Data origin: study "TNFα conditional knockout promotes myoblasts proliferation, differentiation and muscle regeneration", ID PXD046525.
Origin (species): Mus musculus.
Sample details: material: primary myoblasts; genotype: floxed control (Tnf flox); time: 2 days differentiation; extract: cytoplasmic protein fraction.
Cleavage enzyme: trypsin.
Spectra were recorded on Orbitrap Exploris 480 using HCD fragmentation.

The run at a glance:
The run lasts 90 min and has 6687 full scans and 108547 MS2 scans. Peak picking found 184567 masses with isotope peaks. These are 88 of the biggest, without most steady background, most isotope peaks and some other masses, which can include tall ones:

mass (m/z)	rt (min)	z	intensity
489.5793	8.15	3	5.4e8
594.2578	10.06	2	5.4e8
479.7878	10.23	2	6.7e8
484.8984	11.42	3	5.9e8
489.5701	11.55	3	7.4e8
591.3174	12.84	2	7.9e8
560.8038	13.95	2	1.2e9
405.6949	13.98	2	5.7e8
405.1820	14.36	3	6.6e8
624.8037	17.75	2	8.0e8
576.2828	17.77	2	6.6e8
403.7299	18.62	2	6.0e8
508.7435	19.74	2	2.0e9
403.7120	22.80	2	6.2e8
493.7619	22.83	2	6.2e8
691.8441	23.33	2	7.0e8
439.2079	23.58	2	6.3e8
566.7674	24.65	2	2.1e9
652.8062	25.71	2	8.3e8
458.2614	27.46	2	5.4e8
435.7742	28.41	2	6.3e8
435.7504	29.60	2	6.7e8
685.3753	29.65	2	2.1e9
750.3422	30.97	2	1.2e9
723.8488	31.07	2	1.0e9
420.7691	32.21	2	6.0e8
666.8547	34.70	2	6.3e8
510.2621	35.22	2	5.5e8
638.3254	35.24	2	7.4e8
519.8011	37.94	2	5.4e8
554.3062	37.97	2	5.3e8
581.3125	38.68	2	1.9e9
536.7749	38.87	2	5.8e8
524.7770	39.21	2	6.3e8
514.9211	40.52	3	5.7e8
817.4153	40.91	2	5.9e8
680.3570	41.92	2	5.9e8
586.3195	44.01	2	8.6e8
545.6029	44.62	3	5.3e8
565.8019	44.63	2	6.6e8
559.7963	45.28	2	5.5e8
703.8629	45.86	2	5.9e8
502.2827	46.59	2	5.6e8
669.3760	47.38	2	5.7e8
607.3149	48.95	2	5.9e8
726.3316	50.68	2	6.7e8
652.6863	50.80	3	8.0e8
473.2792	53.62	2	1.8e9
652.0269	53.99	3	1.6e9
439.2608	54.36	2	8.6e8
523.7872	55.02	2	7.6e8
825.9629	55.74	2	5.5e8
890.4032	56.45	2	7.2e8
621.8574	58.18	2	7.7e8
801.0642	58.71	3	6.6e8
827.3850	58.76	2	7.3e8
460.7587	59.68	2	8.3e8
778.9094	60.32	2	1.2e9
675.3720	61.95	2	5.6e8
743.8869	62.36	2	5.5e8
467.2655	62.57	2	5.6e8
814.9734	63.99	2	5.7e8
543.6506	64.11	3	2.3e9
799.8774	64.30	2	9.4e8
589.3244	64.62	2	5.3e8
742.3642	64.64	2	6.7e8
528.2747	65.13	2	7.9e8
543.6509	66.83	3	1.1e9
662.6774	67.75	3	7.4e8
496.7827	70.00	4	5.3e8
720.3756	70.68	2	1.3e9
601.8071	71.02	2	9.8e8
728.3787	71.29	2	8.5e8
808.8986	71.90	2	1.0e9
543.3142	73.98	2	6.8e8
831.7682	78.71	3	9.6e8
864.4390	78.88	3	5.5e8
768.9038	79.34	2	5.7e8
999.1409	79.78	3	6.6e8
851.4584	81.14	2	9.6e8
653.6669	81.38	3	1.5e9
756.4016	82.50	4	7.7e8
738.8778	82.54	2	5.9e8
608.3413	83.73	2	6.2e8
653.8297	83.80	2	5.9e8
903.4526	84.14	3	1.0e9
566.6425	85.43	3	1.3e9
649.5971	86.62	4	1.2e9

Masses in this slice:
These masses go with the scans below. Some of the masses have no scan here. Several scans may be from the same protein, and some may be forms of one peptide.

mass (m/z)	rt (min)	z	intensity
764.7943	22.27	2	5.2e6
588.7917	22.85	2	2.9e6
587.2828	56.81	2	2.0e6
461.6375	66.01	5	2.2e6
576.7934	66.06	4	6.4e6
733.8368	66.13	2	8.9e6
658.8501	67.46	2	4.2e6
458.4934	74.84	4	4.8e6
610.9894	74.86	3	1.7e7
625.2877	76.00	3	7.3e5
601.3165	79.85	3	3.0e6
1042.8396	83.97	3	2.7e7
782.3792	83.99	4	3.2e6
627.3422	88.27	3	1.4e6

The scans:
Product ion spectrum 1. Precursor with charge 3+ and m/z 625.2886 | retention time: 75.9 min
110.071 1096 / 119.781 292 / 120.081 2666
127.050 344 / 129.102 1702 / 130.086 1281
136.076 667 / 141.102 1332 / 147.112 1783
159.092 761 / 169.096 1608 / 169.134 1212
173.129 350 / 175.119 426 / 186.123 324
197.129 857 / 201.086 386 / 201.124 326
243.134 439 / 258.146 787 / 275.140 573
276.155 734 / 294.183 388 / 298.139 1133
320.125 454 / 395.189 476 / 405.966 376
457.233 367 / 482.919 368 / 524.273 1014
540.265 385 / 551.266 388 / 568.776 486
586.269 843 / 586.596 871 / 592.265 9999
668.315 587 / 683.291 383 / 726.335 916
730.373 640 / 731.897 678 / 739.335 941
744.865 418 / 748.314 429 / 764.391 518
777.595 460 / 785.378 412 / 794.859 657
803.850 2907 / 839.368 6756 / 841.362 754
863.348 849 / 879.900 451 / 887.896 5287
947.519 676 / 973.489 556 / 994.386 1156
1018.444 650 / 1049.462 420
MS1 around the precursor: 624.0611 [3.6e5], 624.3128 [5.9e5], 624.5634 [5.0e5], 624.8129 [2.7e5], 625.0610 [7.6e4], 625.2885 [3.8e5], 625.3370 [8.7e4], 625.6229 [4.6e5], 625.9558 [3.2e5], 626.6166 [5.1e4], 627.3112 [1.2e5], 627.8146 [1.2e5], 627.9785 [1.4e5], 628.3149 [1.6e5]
Fragment assignments:
- y1 +K, 147.112
- y2 +E, 276.155
- y4 +TF, 524.273
- y6 +SD, 726.335
- y7 +D[+21.9819], 863.348
- y8 +M, 994.386
- y12^2, 739.335
- y13^2 +E, 803.850
- y14^2 +A, 839.368
- y15^2 +P, 887.896
- y15^3, 592.265
- b2 +VP, 197.129
- y1-18, 129.102
- y1-17, 130.086
- y2-18, 258.146
- y13-18^2, 794.859
- a2, 169.134
- int(PA-28), 141.102
- int(PA), 169.096
- int(AE), 201.086
- int(EL), 243.134
- int(PAE), 298.139
- int(PAELE), 540.265
- immonium F, 120.081
Best candidate: VPAELEQIMDSDTFEK with a sodium ion in place of a proton (+21.982 Da); the site is not settled (90%)
Protein: CAAX prenyl protease 1 homolog (Zmpste24, Q80W54)

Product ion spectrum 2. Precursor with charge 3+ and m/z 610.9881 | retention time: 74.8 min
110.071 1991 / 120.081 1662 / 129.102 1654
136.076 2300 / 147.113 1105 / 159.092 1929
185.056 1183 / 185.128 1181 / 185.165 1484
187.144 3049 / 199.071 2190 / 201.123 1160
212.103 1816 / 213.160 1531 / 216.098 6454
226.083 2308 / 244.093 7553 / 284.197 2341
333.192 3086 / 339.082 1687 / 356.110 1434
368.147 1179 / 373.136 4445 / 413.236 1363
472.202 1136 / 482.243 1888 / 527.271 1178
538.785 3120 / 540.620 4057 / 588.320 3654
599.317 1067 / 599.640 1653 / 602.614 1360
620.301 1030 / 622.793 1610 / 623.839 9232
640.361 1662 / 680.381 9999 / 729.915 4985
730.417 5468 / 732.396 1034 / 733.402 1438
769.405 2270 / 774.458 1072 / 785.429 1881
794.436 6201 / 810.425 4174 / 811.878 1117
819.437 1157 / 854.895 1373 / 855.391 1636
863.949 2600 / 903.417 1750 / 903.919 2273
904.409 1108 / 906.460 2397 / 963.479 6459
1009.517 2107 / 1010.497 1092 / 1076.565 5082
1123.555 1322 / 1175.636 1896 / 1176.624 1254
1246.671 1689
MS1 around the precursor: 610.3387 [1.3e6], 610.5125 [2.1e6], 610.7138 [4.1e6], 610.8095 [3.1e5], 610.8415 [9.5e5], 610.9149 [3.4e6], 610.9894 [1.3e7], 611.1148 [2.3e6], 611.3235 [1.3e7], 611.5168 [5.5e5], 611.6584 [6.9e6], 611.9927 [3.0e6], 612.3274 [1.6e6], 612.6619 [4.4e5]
Fragment assignments:
- y1 +K, 147.113
- y2 +W, 333.192
- y4 +GH, 527.271
- y5 +L, 640.361
- y6 +E, 769.405
- y7 +H, 906.460
- y8 +G, 963.479
- y8^2, 482.243
- y9 +L, 1076.565
- y9^2, 538.785
- y10 +V, 1175.636
- y10^2, 588.320
- y11 +A, 1246.671
- y11^2, 623.839
- y12^2 +L, 680.381
- y13^2 +V, 729.915
- y14^2 +E, 794.436
- b2 +NE, 244.093
- b3 +E, 373.136
- b4 +V, 472.202
- y1-18, 129.102
- y14-18^2, 785.429
- b2-18, 226.083
- b3-17, 356.110
- a2, 216.098
- int(LA), 185.128
- int(VL-28), 185.165
- int(VL), 213.160
- int(VLA), 284.197
- immonium H, 110.071
- immonium W, 159.092
- y13^2 13C, 730.417
Best candidate: NEEVLAVLGHELGHWK (99%)
Protein: CAAX prenyl protease 1 homolog (Zmpste24, Q80W54)

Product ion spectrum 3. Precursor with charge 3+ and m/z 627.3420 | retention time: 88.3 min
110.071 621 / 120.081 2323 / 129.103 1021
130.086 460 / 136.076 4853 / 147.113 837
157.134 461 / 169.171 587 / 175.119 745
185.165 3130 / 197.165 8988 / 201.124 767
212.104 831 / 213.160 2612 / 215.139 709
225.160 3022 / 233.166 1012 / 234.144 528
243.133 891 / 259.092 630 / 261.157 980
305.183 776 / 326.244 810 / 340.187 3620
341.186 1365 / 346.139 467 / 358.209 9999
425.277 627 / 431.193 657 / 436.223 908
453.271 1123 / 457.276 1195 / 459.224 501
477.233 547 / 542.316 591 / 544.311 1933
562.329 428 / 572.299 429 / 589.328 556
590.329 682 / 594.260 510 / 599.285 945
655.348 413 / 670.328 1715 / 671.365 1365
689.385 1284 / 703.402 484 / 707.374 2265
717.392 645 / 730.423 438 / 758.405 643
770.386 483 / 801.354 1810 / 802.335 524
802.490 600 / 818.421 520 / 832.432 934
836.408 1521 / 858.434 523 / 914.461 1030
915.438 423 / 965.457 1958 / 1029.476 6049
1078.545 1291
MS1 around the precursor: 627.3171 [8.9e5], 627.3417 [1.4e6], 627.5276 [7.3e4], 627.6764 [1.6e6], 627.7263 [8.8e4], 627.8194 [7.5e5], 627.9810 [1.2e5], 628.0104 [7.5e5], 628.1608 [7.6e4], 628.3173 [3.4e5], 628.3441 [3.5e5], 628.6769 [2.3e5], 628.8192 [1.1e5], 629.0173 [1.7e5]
Fragment assignments:
- y1 +K, 147.113
- y2 +N, 261.157
- y3 +P, 358.209
- y4 +V, 457.276
- y5 +S, 544.311
- y6 +Y, 707.374
- y7 +E, 836.408
- y8 +E, 965.457
- y9 +L, 1078.545
- b2 +IV, 213.160
- b3 +L, 326.244
- b6 +FDT, 689.385
- y1-18, 129.103
- y1-17, 130.086
- y3-17, 341.186
- a2, 185.165
- int(PN), 212.104
- int(TL), 215.139
- int(LE), 243.133
- int(EE), 259.092
- int(LFDT), 477.233
- immonium F, 120.081
- immonium Y, 136.076
Best candidate: IVLFDTLLEEYSVPNK (99%)
Protein: CAAX prenyl protease 1 homolog (Zmpste24, Q80W54)

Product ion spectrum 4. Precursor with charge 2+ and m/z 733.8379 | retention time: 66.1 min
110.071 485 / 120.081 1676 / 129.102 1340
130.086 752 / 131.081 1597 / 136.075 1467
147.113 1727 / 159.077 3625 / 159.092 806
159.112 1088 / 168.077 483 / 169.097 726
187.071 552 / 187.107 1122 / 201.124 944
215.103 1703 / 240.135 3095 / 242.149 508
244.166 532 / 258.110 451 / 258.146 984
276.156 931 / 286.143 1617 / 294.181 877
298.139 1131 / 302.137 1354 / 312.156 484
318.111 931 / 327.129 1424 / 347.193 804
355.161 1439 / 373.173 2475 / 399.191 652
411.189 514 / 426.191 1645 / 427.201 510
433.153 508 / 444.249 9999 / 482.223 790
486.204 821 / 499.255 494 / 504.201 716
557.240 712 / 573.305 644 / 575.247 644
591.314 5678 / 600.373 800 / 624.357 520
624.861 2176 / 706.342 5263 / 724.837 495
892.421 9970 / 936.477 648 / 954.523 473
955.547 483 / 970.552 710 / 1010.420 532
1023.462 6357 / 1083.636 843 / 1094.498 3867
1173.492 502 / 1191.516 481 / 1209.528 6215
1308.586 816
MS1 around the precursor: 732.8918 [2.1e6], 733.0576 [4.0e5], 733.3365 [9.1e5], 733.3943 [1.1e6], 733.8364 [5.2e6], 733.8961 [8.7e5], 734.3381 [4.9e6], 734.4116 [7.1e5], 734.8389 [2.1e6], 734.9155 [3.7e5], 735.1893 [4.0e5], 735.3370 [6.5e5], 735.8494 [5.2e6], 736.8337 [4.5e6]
Fragment assignments:
- y1 +K, 147.113
- y2 +E, 276.156
- y3 +A, 347.193
- y4 +P, 444.249
- y5 +F, 591.314
- y6 +D, 706.342
- y7 +W, 892.421
- y8 +M, 1023.462
- y9 +A, 1094.498
- y10 +D, 1209.528
- y11 +V, 1308.586
- b2 +AS, 159.077
- b3 +V, 258.146
- b4 +D, 373.173
- b6 +AM, 575.247
- b11, 1191.516
- y1-18, 129.102
- y1-17, 130.086
- y5-18, 573.305
- b3-18, 240.135
- b4-18, 355.161
- b6-18, 557.240
- a2, 131.081
- precursor-18^2, 724.837
- int(SV-28), 159.112
- int(PA), 169.097
- int(DA), 187.071
- int(SV), 187.107
- int(VD), 215.103
- int(PAE), 298.139
- int(SVD), 302.137
- int(DAM), 318.111
- int(MWD), 433.153
- immonium F, 120.081
- immonium W, 159.092
Best candidate: ASVDAMWDFPAEK (99%)
Protein: CAAX prenyl protease 1 homolog (Zmpste24, Q80W54)

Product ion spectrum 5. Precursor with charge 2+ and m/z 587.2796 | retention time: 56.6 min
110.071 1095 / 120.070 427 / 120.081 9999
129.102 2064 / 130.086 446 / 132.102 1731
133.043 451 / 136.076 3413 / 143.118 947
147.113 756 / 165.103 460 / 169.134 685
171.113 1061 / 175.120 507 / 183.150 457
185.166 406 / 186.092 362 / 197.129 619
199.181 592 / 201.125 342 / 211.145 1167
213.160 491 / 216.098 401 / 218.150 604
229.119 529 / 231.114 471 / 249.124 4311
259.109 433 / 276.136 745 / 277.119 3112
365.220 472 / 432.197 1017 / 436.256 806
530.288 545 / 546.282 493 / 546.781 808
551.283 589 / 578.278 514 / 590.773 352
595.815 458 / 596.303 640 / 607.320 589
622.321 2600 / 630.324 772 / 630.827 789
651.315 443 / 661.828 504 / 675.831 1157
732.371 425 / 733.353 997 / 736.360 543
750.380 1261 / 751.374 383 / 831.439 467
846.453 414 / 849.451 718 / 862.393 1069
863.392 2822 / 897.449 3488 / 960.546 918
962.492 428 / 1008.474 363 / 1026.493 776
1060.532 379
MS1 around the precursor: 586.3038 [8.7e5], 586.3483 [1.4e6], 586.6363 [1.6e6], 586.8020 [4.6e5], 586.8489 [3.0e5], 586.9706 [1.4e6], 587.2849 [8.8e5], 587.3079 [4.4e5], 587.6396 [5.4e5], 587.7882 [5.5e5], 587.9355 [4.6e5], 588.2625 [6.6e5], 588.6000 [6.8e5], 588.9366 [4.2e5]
Fragment assignments:
- y1 +K, 147.113
- y2 +A, 218.150
- y3 +F, 365.220
- y4 +A, 436.256
- y5 +D, 551.283
- y6 +A, 622.321
- y7 +Q, 750.380
- y8 +F, 897.449
- y9 +E, 1026.493
- b2 +FE, 277.119
- y1-18, 129.102
- y1-17, 130.086
- y2-17, 201.125
- y7-18, 732.371
- y7-17, 733.353
- y9-18, 1008.474
- b2-18, 259.109
- a2, 249.124
- precursor-18^2, 578.278
- int(FQ), 276.136
- immonium F, 120.081
Best candidate: FEFQADAFAK (90%)
Protein: CAAX prenyl protease 1 homolog (Zmpste24, Q80W54)

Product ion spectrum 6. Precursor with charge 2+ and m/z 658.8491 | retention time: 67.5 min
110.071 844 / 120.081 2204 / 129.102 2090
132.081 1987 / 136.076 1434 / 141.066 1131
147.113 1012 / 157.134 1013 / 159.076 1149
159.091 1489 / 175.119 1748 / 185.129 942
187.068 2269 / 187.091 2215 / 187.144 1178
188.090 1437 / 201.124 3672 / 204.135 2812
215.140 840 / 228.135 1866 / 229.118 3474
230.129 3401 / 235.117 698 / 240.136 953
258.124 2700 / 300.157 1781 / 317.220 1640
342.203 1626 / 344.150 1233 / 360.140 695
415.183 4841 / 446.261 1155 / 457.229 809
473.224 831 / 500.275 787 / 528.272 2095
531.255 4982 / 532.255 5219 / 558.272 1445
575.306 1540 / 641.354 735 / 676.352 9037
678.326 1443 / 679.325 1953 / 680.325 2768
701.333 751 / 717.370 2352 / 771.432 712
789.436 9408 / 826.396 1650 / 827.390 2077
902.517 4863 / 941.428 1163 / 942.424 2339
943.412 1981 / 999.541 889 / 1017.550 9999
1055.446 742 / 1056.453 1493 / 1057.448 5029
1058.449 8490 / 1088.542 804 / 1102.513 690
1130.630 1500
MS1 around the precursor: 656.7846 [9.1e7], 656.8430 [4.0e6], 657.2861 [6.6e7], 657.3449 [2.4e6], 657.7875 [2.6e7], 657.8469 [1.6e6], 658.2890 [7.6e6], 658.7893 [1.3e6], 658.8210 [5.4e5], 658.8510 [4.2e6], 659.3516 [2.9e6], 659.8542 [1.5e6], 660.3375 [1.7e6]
Fragment assignments:
- y1 +K, 147.113
- y2 +G, 204.135
- y3 +I, 317.220
- y4 +E, 446.261
- y5 +E, 575.306
- y6 +T, 676.352
- y7 +L, 789.436
- y8 +L, 902.517
- y9 +D, 1017.550
- y10 +I, 1130.630
- b3 +ADI, 300.157
- b4 +D, 415.183
- b5 +L, 528.272
- b6 +L, 641.354
- y1-18, 129.102
- y5-17, 558.272
- y7-18, 771.432
- y9-18, 999.541
- y9-18^2, 500.275
- a2, 159.076
- int(LT-28), 187.144
- int(DI-28), 201.124
- int(LT), 215.140
- int(DI), 229.118
- int(IDL), 342.203
- int(TEE), 360.140
- int(DIDL), 457.229
- int(LTEE), 473.224
Best candidate: ADIDLLTEEIGK (99%)
Protein: Sorting nexin-7 (Snx7, Q9CY18)

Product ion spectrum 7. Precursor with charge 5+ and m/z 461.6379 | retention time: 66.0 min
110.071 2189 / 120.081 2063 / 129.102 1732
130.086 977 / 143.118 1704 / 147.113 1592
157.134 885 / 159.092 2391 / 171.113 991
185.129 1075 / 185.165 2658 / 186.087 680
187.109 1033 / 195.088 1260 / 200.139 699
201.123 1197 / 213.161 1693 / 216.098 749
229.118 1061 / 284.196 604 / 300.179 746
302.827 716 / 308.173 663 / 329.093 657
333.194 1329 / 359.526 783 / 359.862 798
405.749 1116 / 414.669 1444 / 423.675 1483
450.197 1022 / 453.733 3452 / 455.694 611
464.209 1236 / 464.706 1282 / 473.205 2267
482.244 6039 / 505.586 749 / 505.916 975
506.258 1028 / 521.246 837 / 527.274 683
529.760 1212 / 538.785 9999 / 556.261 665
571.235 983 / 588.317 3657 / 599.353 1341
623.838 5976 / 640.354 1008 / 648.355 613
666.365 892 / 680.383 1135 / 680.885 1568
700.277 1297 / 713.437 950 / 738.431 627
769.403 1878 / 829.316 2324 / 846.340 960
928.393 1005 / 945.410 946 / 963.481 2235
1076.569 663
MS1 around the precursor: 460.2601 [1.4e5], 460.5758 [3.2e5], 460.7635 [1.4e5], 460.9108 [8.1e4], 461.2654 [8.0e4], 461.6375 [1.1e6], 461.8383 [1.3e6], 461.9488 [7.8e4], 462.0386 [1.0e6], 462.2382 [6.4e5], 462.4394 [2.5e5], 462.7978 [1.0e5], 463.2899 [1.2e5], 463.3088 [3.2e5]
Relative to scan 2, this peptide measures about 473.21 Da heavier. Recurring here: that scan's y6, y8, y8^2, y9, y9^2, y10^2, y11^2 and y12^2. Moved by the same mass: scan 2's b3 to 846.340 (b7 here), b4 to 945.410 (b8 here).
Fragment assignments:
- y1 +K, 147.113
- y2 +W, 333.194
- y4 +GH, 527.274
- y5 +L, 640.354
- y6 +E, 769.403
- y7^2 +H, 453.733
- y7^3, 302.827
- y8 +G, 963.481
- y8^2, 482.244
- y9 +L, 1076.569
- y9^2, 538.785
- y9^3, 359.526
- y10^2 +V, 588.317
- y11^2 +A, 623.838
- y12^2 +L, 680.383
- b2 +QG, 186.087
- b7, 846.340
- b7^2, 423.675
- b8 +V, 945.410
- b8^2, 473.205
- b9^2 +L, 529.760
- y1-18, 129.102
- y1-17, 130.086
- b3-17, 329.093
- b5-17, 571.235
- b6-17, 700.277
- b7-17, 829.316
- b7-18^2, 414.669
- b8-17, 928.393
- b8-18^2, 464.209
- b9-17^2, 521.246
- b10-18^2, 556.261
- int(AV-28), 143.118
- int(LA-28), 157.134
- int(AV), 171.113
- int(LA), 185.129
- int(VL-28), 185.165
- int(GH), 195.088
- int(EV-28), 201.123
- int(VL), 213.161
- int(EV), 229.118
- int(VLA), 284.196
- int(LGH), 308.173
- immonium H, 110.071
- immonium W, 159.092
- y9^3 13C, 359.862
- b8-18^2 13C, 464.706
- y12^2 13C, 680.885
Best candidate: QGC[+57.0215]KNEEVLAVLGHELGHWK (99%)
Protein: CAAX prenyl protease 1 homolog (Zmpste24, Q80W54)

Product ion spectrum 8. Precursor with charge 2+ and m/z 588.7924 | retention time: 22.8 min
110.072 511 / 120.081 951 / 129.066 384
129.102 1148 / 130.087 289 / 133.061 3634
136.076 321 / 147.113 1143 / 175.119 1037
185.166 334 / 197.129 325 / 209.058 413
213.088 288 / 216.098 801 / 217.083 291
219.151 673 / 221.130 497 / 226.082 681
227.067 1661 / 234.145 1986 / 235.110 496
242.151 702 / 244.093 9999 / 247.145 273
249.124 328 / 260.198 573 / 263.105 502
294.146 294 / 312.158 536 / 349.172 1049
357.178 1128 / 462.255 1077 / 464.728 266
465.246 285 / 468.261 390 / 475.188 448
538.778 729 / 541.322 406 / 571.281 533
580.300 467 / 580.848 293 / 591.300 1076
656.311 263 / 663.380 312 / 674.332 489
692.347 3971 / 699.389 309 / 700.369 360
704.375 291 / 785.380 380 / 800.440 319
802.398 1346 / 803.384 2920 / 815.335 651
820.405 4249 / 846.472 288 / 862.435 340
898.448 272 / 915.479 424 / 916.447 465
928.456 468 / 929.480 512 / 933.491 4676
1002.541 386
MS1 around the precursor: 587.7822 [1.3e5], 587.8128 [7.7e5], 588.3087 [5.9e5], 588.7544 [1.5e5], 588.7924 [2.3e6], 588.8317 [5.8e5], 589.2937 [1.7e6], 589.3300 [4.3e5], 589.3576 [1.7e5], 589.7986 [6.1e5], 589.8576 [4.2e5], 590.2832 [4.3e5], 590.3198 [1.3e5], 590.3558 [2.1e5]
Fragment assignments:
- y1 +K, 147.113
- y2 +S, 234.145
- y3 +D, 349.172
- y4 +L, 462.255
- y5 +E, 591.300
- y6 +T, 692.347
- y7 +Q, 820.405
- y8 +I, 933.491
- b2 +DQ, 244.093
- b3 +I, 357.178
- y1-18, 129.102
- y1-17, 130.087
- y6-18, 674.332
- y7-18, 802.398
- y7-17, 803.384
- y8-18, 915.479
- b2-18, 226.082
- b2-17, 227.067
- a2, 216.098
- int(QI), 242.151
Best candidate: DQIQTELDSK (99%)
Protein: Sorting nexin-7 (Snx7, Q9CY18)

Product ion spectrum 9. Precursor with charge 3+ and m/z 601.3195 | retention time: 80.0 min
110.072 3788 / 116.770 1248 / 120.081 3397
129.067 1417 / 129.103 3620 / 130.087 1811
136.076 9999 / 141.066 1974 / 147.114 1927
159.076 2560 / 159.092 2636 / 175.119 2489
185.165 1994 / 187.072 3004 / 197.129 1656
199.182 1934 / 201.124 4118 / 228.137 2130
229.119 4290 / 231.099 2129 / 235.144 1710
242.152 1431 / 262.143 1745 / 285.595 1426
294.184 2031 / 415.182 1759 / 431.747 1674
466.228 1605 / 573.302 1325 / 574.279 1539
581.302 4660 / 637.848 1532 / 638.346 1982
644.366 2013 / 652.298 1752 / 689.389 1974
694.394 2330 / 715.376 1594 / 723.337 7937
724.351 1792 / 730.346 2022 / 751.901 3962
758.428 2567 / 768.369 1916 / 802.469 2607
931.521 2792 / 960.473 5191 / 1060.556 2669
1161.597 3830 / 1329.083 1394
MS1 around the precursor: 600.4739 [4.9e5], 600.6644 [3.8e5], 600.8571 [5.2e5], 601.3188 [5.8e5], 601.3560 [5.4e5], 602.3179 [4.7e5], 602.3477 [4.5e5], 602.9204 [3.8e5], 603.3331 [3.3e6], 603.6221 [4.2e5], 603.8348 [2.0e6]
Relative to scan 6, this peptide measures about 485.25 Da heavier. Recurring here: that scan's b4 and y1. Moved by the same mass: that scan's y2 to 689.389 (y6 here), y3 to 802.469 (y7 here), y4 to 931.521 (y8 here), y5 to 1060.556 (y9 here), y6 to 1161.597 (y10 here).
Fragment assignments:
- y1 +K, 147.114
- y2 +D, 262.143
- y6, 689.389
- y7 +I, 802.469
- y8 +E, 931.521
- y9 +E, 1060.556
- y10 +T, 1161.597
- y10^2, 581.302
- y11^2 +L, 637.848
- y12^2 +L, 694.394
- y13^2 +D, 751.901
- b2 +AD, 187.072
- b4 +ID, 415.182
- y1-18, 129.103
- y1-17, 130.087
- a2, 159.076
- y11^2 13C, 638.346
Best candidate: ADIDLLTEEIGKLEDK (99%)
Protein: Sorting nexin-7 (Snx7, Q9CY18)

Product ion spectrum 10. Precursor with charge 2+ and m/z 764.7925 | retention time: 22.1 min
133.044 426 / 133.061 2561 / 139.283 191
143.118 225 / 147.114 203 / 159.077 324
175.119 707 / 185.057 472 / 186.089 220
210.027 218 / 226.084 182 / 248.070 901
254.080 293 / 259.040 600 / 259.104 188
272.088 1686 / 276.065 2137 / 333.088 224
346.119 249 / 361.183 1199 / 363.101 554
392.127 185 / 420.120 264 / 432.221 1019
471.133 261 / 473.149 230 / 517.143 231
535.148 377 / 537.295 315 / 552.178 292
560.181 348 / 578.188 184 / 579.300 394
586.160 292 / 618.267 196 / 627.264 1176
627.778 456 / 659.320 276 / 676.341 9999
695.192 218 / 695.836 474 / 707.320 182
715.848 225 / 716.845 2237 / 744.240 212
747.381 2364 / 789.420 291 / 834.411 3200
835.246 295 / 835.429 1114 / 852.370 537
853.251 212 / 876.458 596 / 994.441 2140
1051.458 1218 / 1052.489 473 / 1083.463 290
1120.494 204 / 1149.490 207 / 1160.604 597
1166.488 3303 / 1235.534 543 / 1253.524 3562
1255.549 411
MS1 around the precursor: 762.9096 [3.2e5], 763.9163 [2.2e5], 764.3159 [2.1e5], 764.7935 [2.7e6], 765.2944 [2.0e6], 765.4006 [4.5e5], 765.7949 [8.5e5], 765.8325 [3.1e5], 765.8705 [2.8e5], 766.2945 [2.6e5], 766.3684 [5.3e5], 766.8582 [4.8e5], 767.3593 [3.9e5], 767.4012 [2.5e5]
Fragment assignments: -
Best candidate: not identified

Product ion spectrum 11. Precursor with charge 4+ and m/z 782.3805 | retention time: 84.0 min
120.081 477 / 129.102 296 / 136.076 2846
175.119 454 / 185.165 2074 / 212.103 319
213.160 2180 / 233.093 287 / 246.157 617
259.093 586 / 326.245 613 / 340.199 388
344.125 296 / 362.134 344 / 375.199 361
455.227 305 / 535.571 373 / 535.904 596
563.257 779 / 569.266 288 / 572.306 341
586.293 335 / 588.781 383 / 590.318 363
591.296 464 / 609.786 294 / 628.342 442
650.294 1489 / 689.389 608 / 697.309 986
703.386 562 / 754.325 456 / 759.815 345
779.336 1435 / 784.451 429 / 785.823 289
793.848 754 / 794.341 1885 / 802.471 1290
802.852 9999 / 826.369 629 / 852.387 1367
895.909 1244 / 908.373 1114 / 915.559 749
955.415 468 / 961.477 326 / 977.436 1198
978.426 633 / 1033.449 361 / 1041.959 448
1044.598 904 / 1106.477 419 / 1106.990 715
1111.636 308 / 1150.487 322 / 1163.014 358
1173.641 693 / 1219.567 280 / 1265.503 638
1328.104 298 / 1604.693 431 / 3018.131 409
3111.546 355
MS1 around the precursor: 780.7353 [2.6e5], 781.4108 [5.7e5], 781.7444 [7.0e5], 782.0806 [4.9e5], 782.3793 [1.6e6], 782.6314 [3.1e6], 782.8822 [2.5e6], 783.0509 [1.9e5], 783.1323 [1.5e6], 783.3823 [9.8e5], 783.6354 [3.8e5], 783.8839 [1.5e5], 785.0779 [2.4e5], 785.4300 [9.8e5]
Against scan 3, the neutral mass is about 1246.49 Da heavier. The peaks in common include scan 3's b2, b3 and b6. Shifted by that mass: scan 3's y3 to 1604.693 (y14 here).
Fragment assignments:
- y1 +R, 175.119
- y2 +A, 246.157
- y3 +E, 375.199
- y5 +GM, 563.257
- y6 +S, 650.294
- y7 +E, 779.336
- y8 +E, 908.373
- y10 +NQ, 1150.487
- y11 +D, 1265.503
- y12^2 +K, 697.309
- y13^2 +N, 754.325
- y14 +P, 1604.693
- y14^2, 802.852
- y14^3, 535.571
- y15^2 +V, 852.387
- y16^2 +S, 895.909
- y17^2 +Y, 977.436
- y18^2 +E, 1041.959
- y19^2 +E, 1106.477
- y20^2 +L, 1163.014
- y21^2 +L, 1219.567
- b2 +IV, 213.160
- b3 +L, 326.245
- b6 +FDT, 689.389
- b7 +L, 802.471
- b8 +L, 915.559
- b9 +E, 1044.598
- b10 +E, 1173.641
- y14-18^2, 793.848
- y14-17^2, 794.341
- y18-17^2, 1033.449
- b7-18, 784.451
- a2, 185.165
- int(PN), 212.103
- int(EE), 259.093
- int(PNK), 340.199
- int(PNKD), 455.227
- int(PNKDN), 569.266
- immonium F, 120.081
- immonium Y, 136.076
- y14^3 13C, 535.904
Best candidate: IVLFDTLLEEYSVPNKDNQEESGMEAR (99%)
Protein: CAAX prenyl protease 1 homolog (Zmpste24, Q80W54)

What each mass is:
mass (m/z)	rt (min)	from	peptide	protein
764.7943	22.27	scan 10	unknown	-
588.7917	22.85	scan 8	DQIQTELDSK	Snx7
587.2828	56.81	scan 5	FEFQADAFAK	Zmpste24
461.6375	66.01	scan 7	QGC[+57.0215]KNEEVLAVLGHELGHWK	Zmpste24
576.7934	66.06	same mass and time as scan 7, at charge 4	QGC[+57.0215]KNEEVLAVLGHELGHWK	Zmpste24
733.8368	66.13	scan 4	ASVDAMWDFPAEK	Zmpste24
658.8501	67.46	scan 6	ADIDLLTEEIGK	Snx7
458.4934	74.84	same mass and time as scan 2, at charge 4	NEEVLAVLGHELGHWK	Zmpste24
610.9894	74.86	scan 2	NEEVLAVLGHELGHWK	Zmpste24
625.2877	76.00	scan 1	VPAELEQIMDSDTFEK with a sodium ion in place of a proton (+21.982 Da); the site is not settled	Zmpste24
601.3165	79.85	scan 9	ADIDLLTEEIGKLEDK	Snx7
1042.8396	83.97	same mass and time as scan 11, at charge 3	IVLFDTLLEEYSVPNKDNQEESGMEAR	Zmpste24
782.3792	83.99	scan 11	IVLFDTLLEEYSVPNKDNQEESGMEAR	Zmpste24
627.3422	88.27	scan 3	IVLFDTLLEEYSVPNK	Zmpste24

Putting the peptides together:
- Scans 1, 2, 3, 4, 5, 7 and 11: 7 peptides of CAAX prenyl protease 1 homolog (Zmpste24, Q80W54). These scans cover residues 5-17, 51-66, 277-303, 322-341 and 414-423 of its 475 residues.
- Scans 6, 8 and 9: 3 peptides of Sorting nexin-7 (Snx7, Q9CY18). These scans cover residues 289-298 and 307-322 of its 387 residues.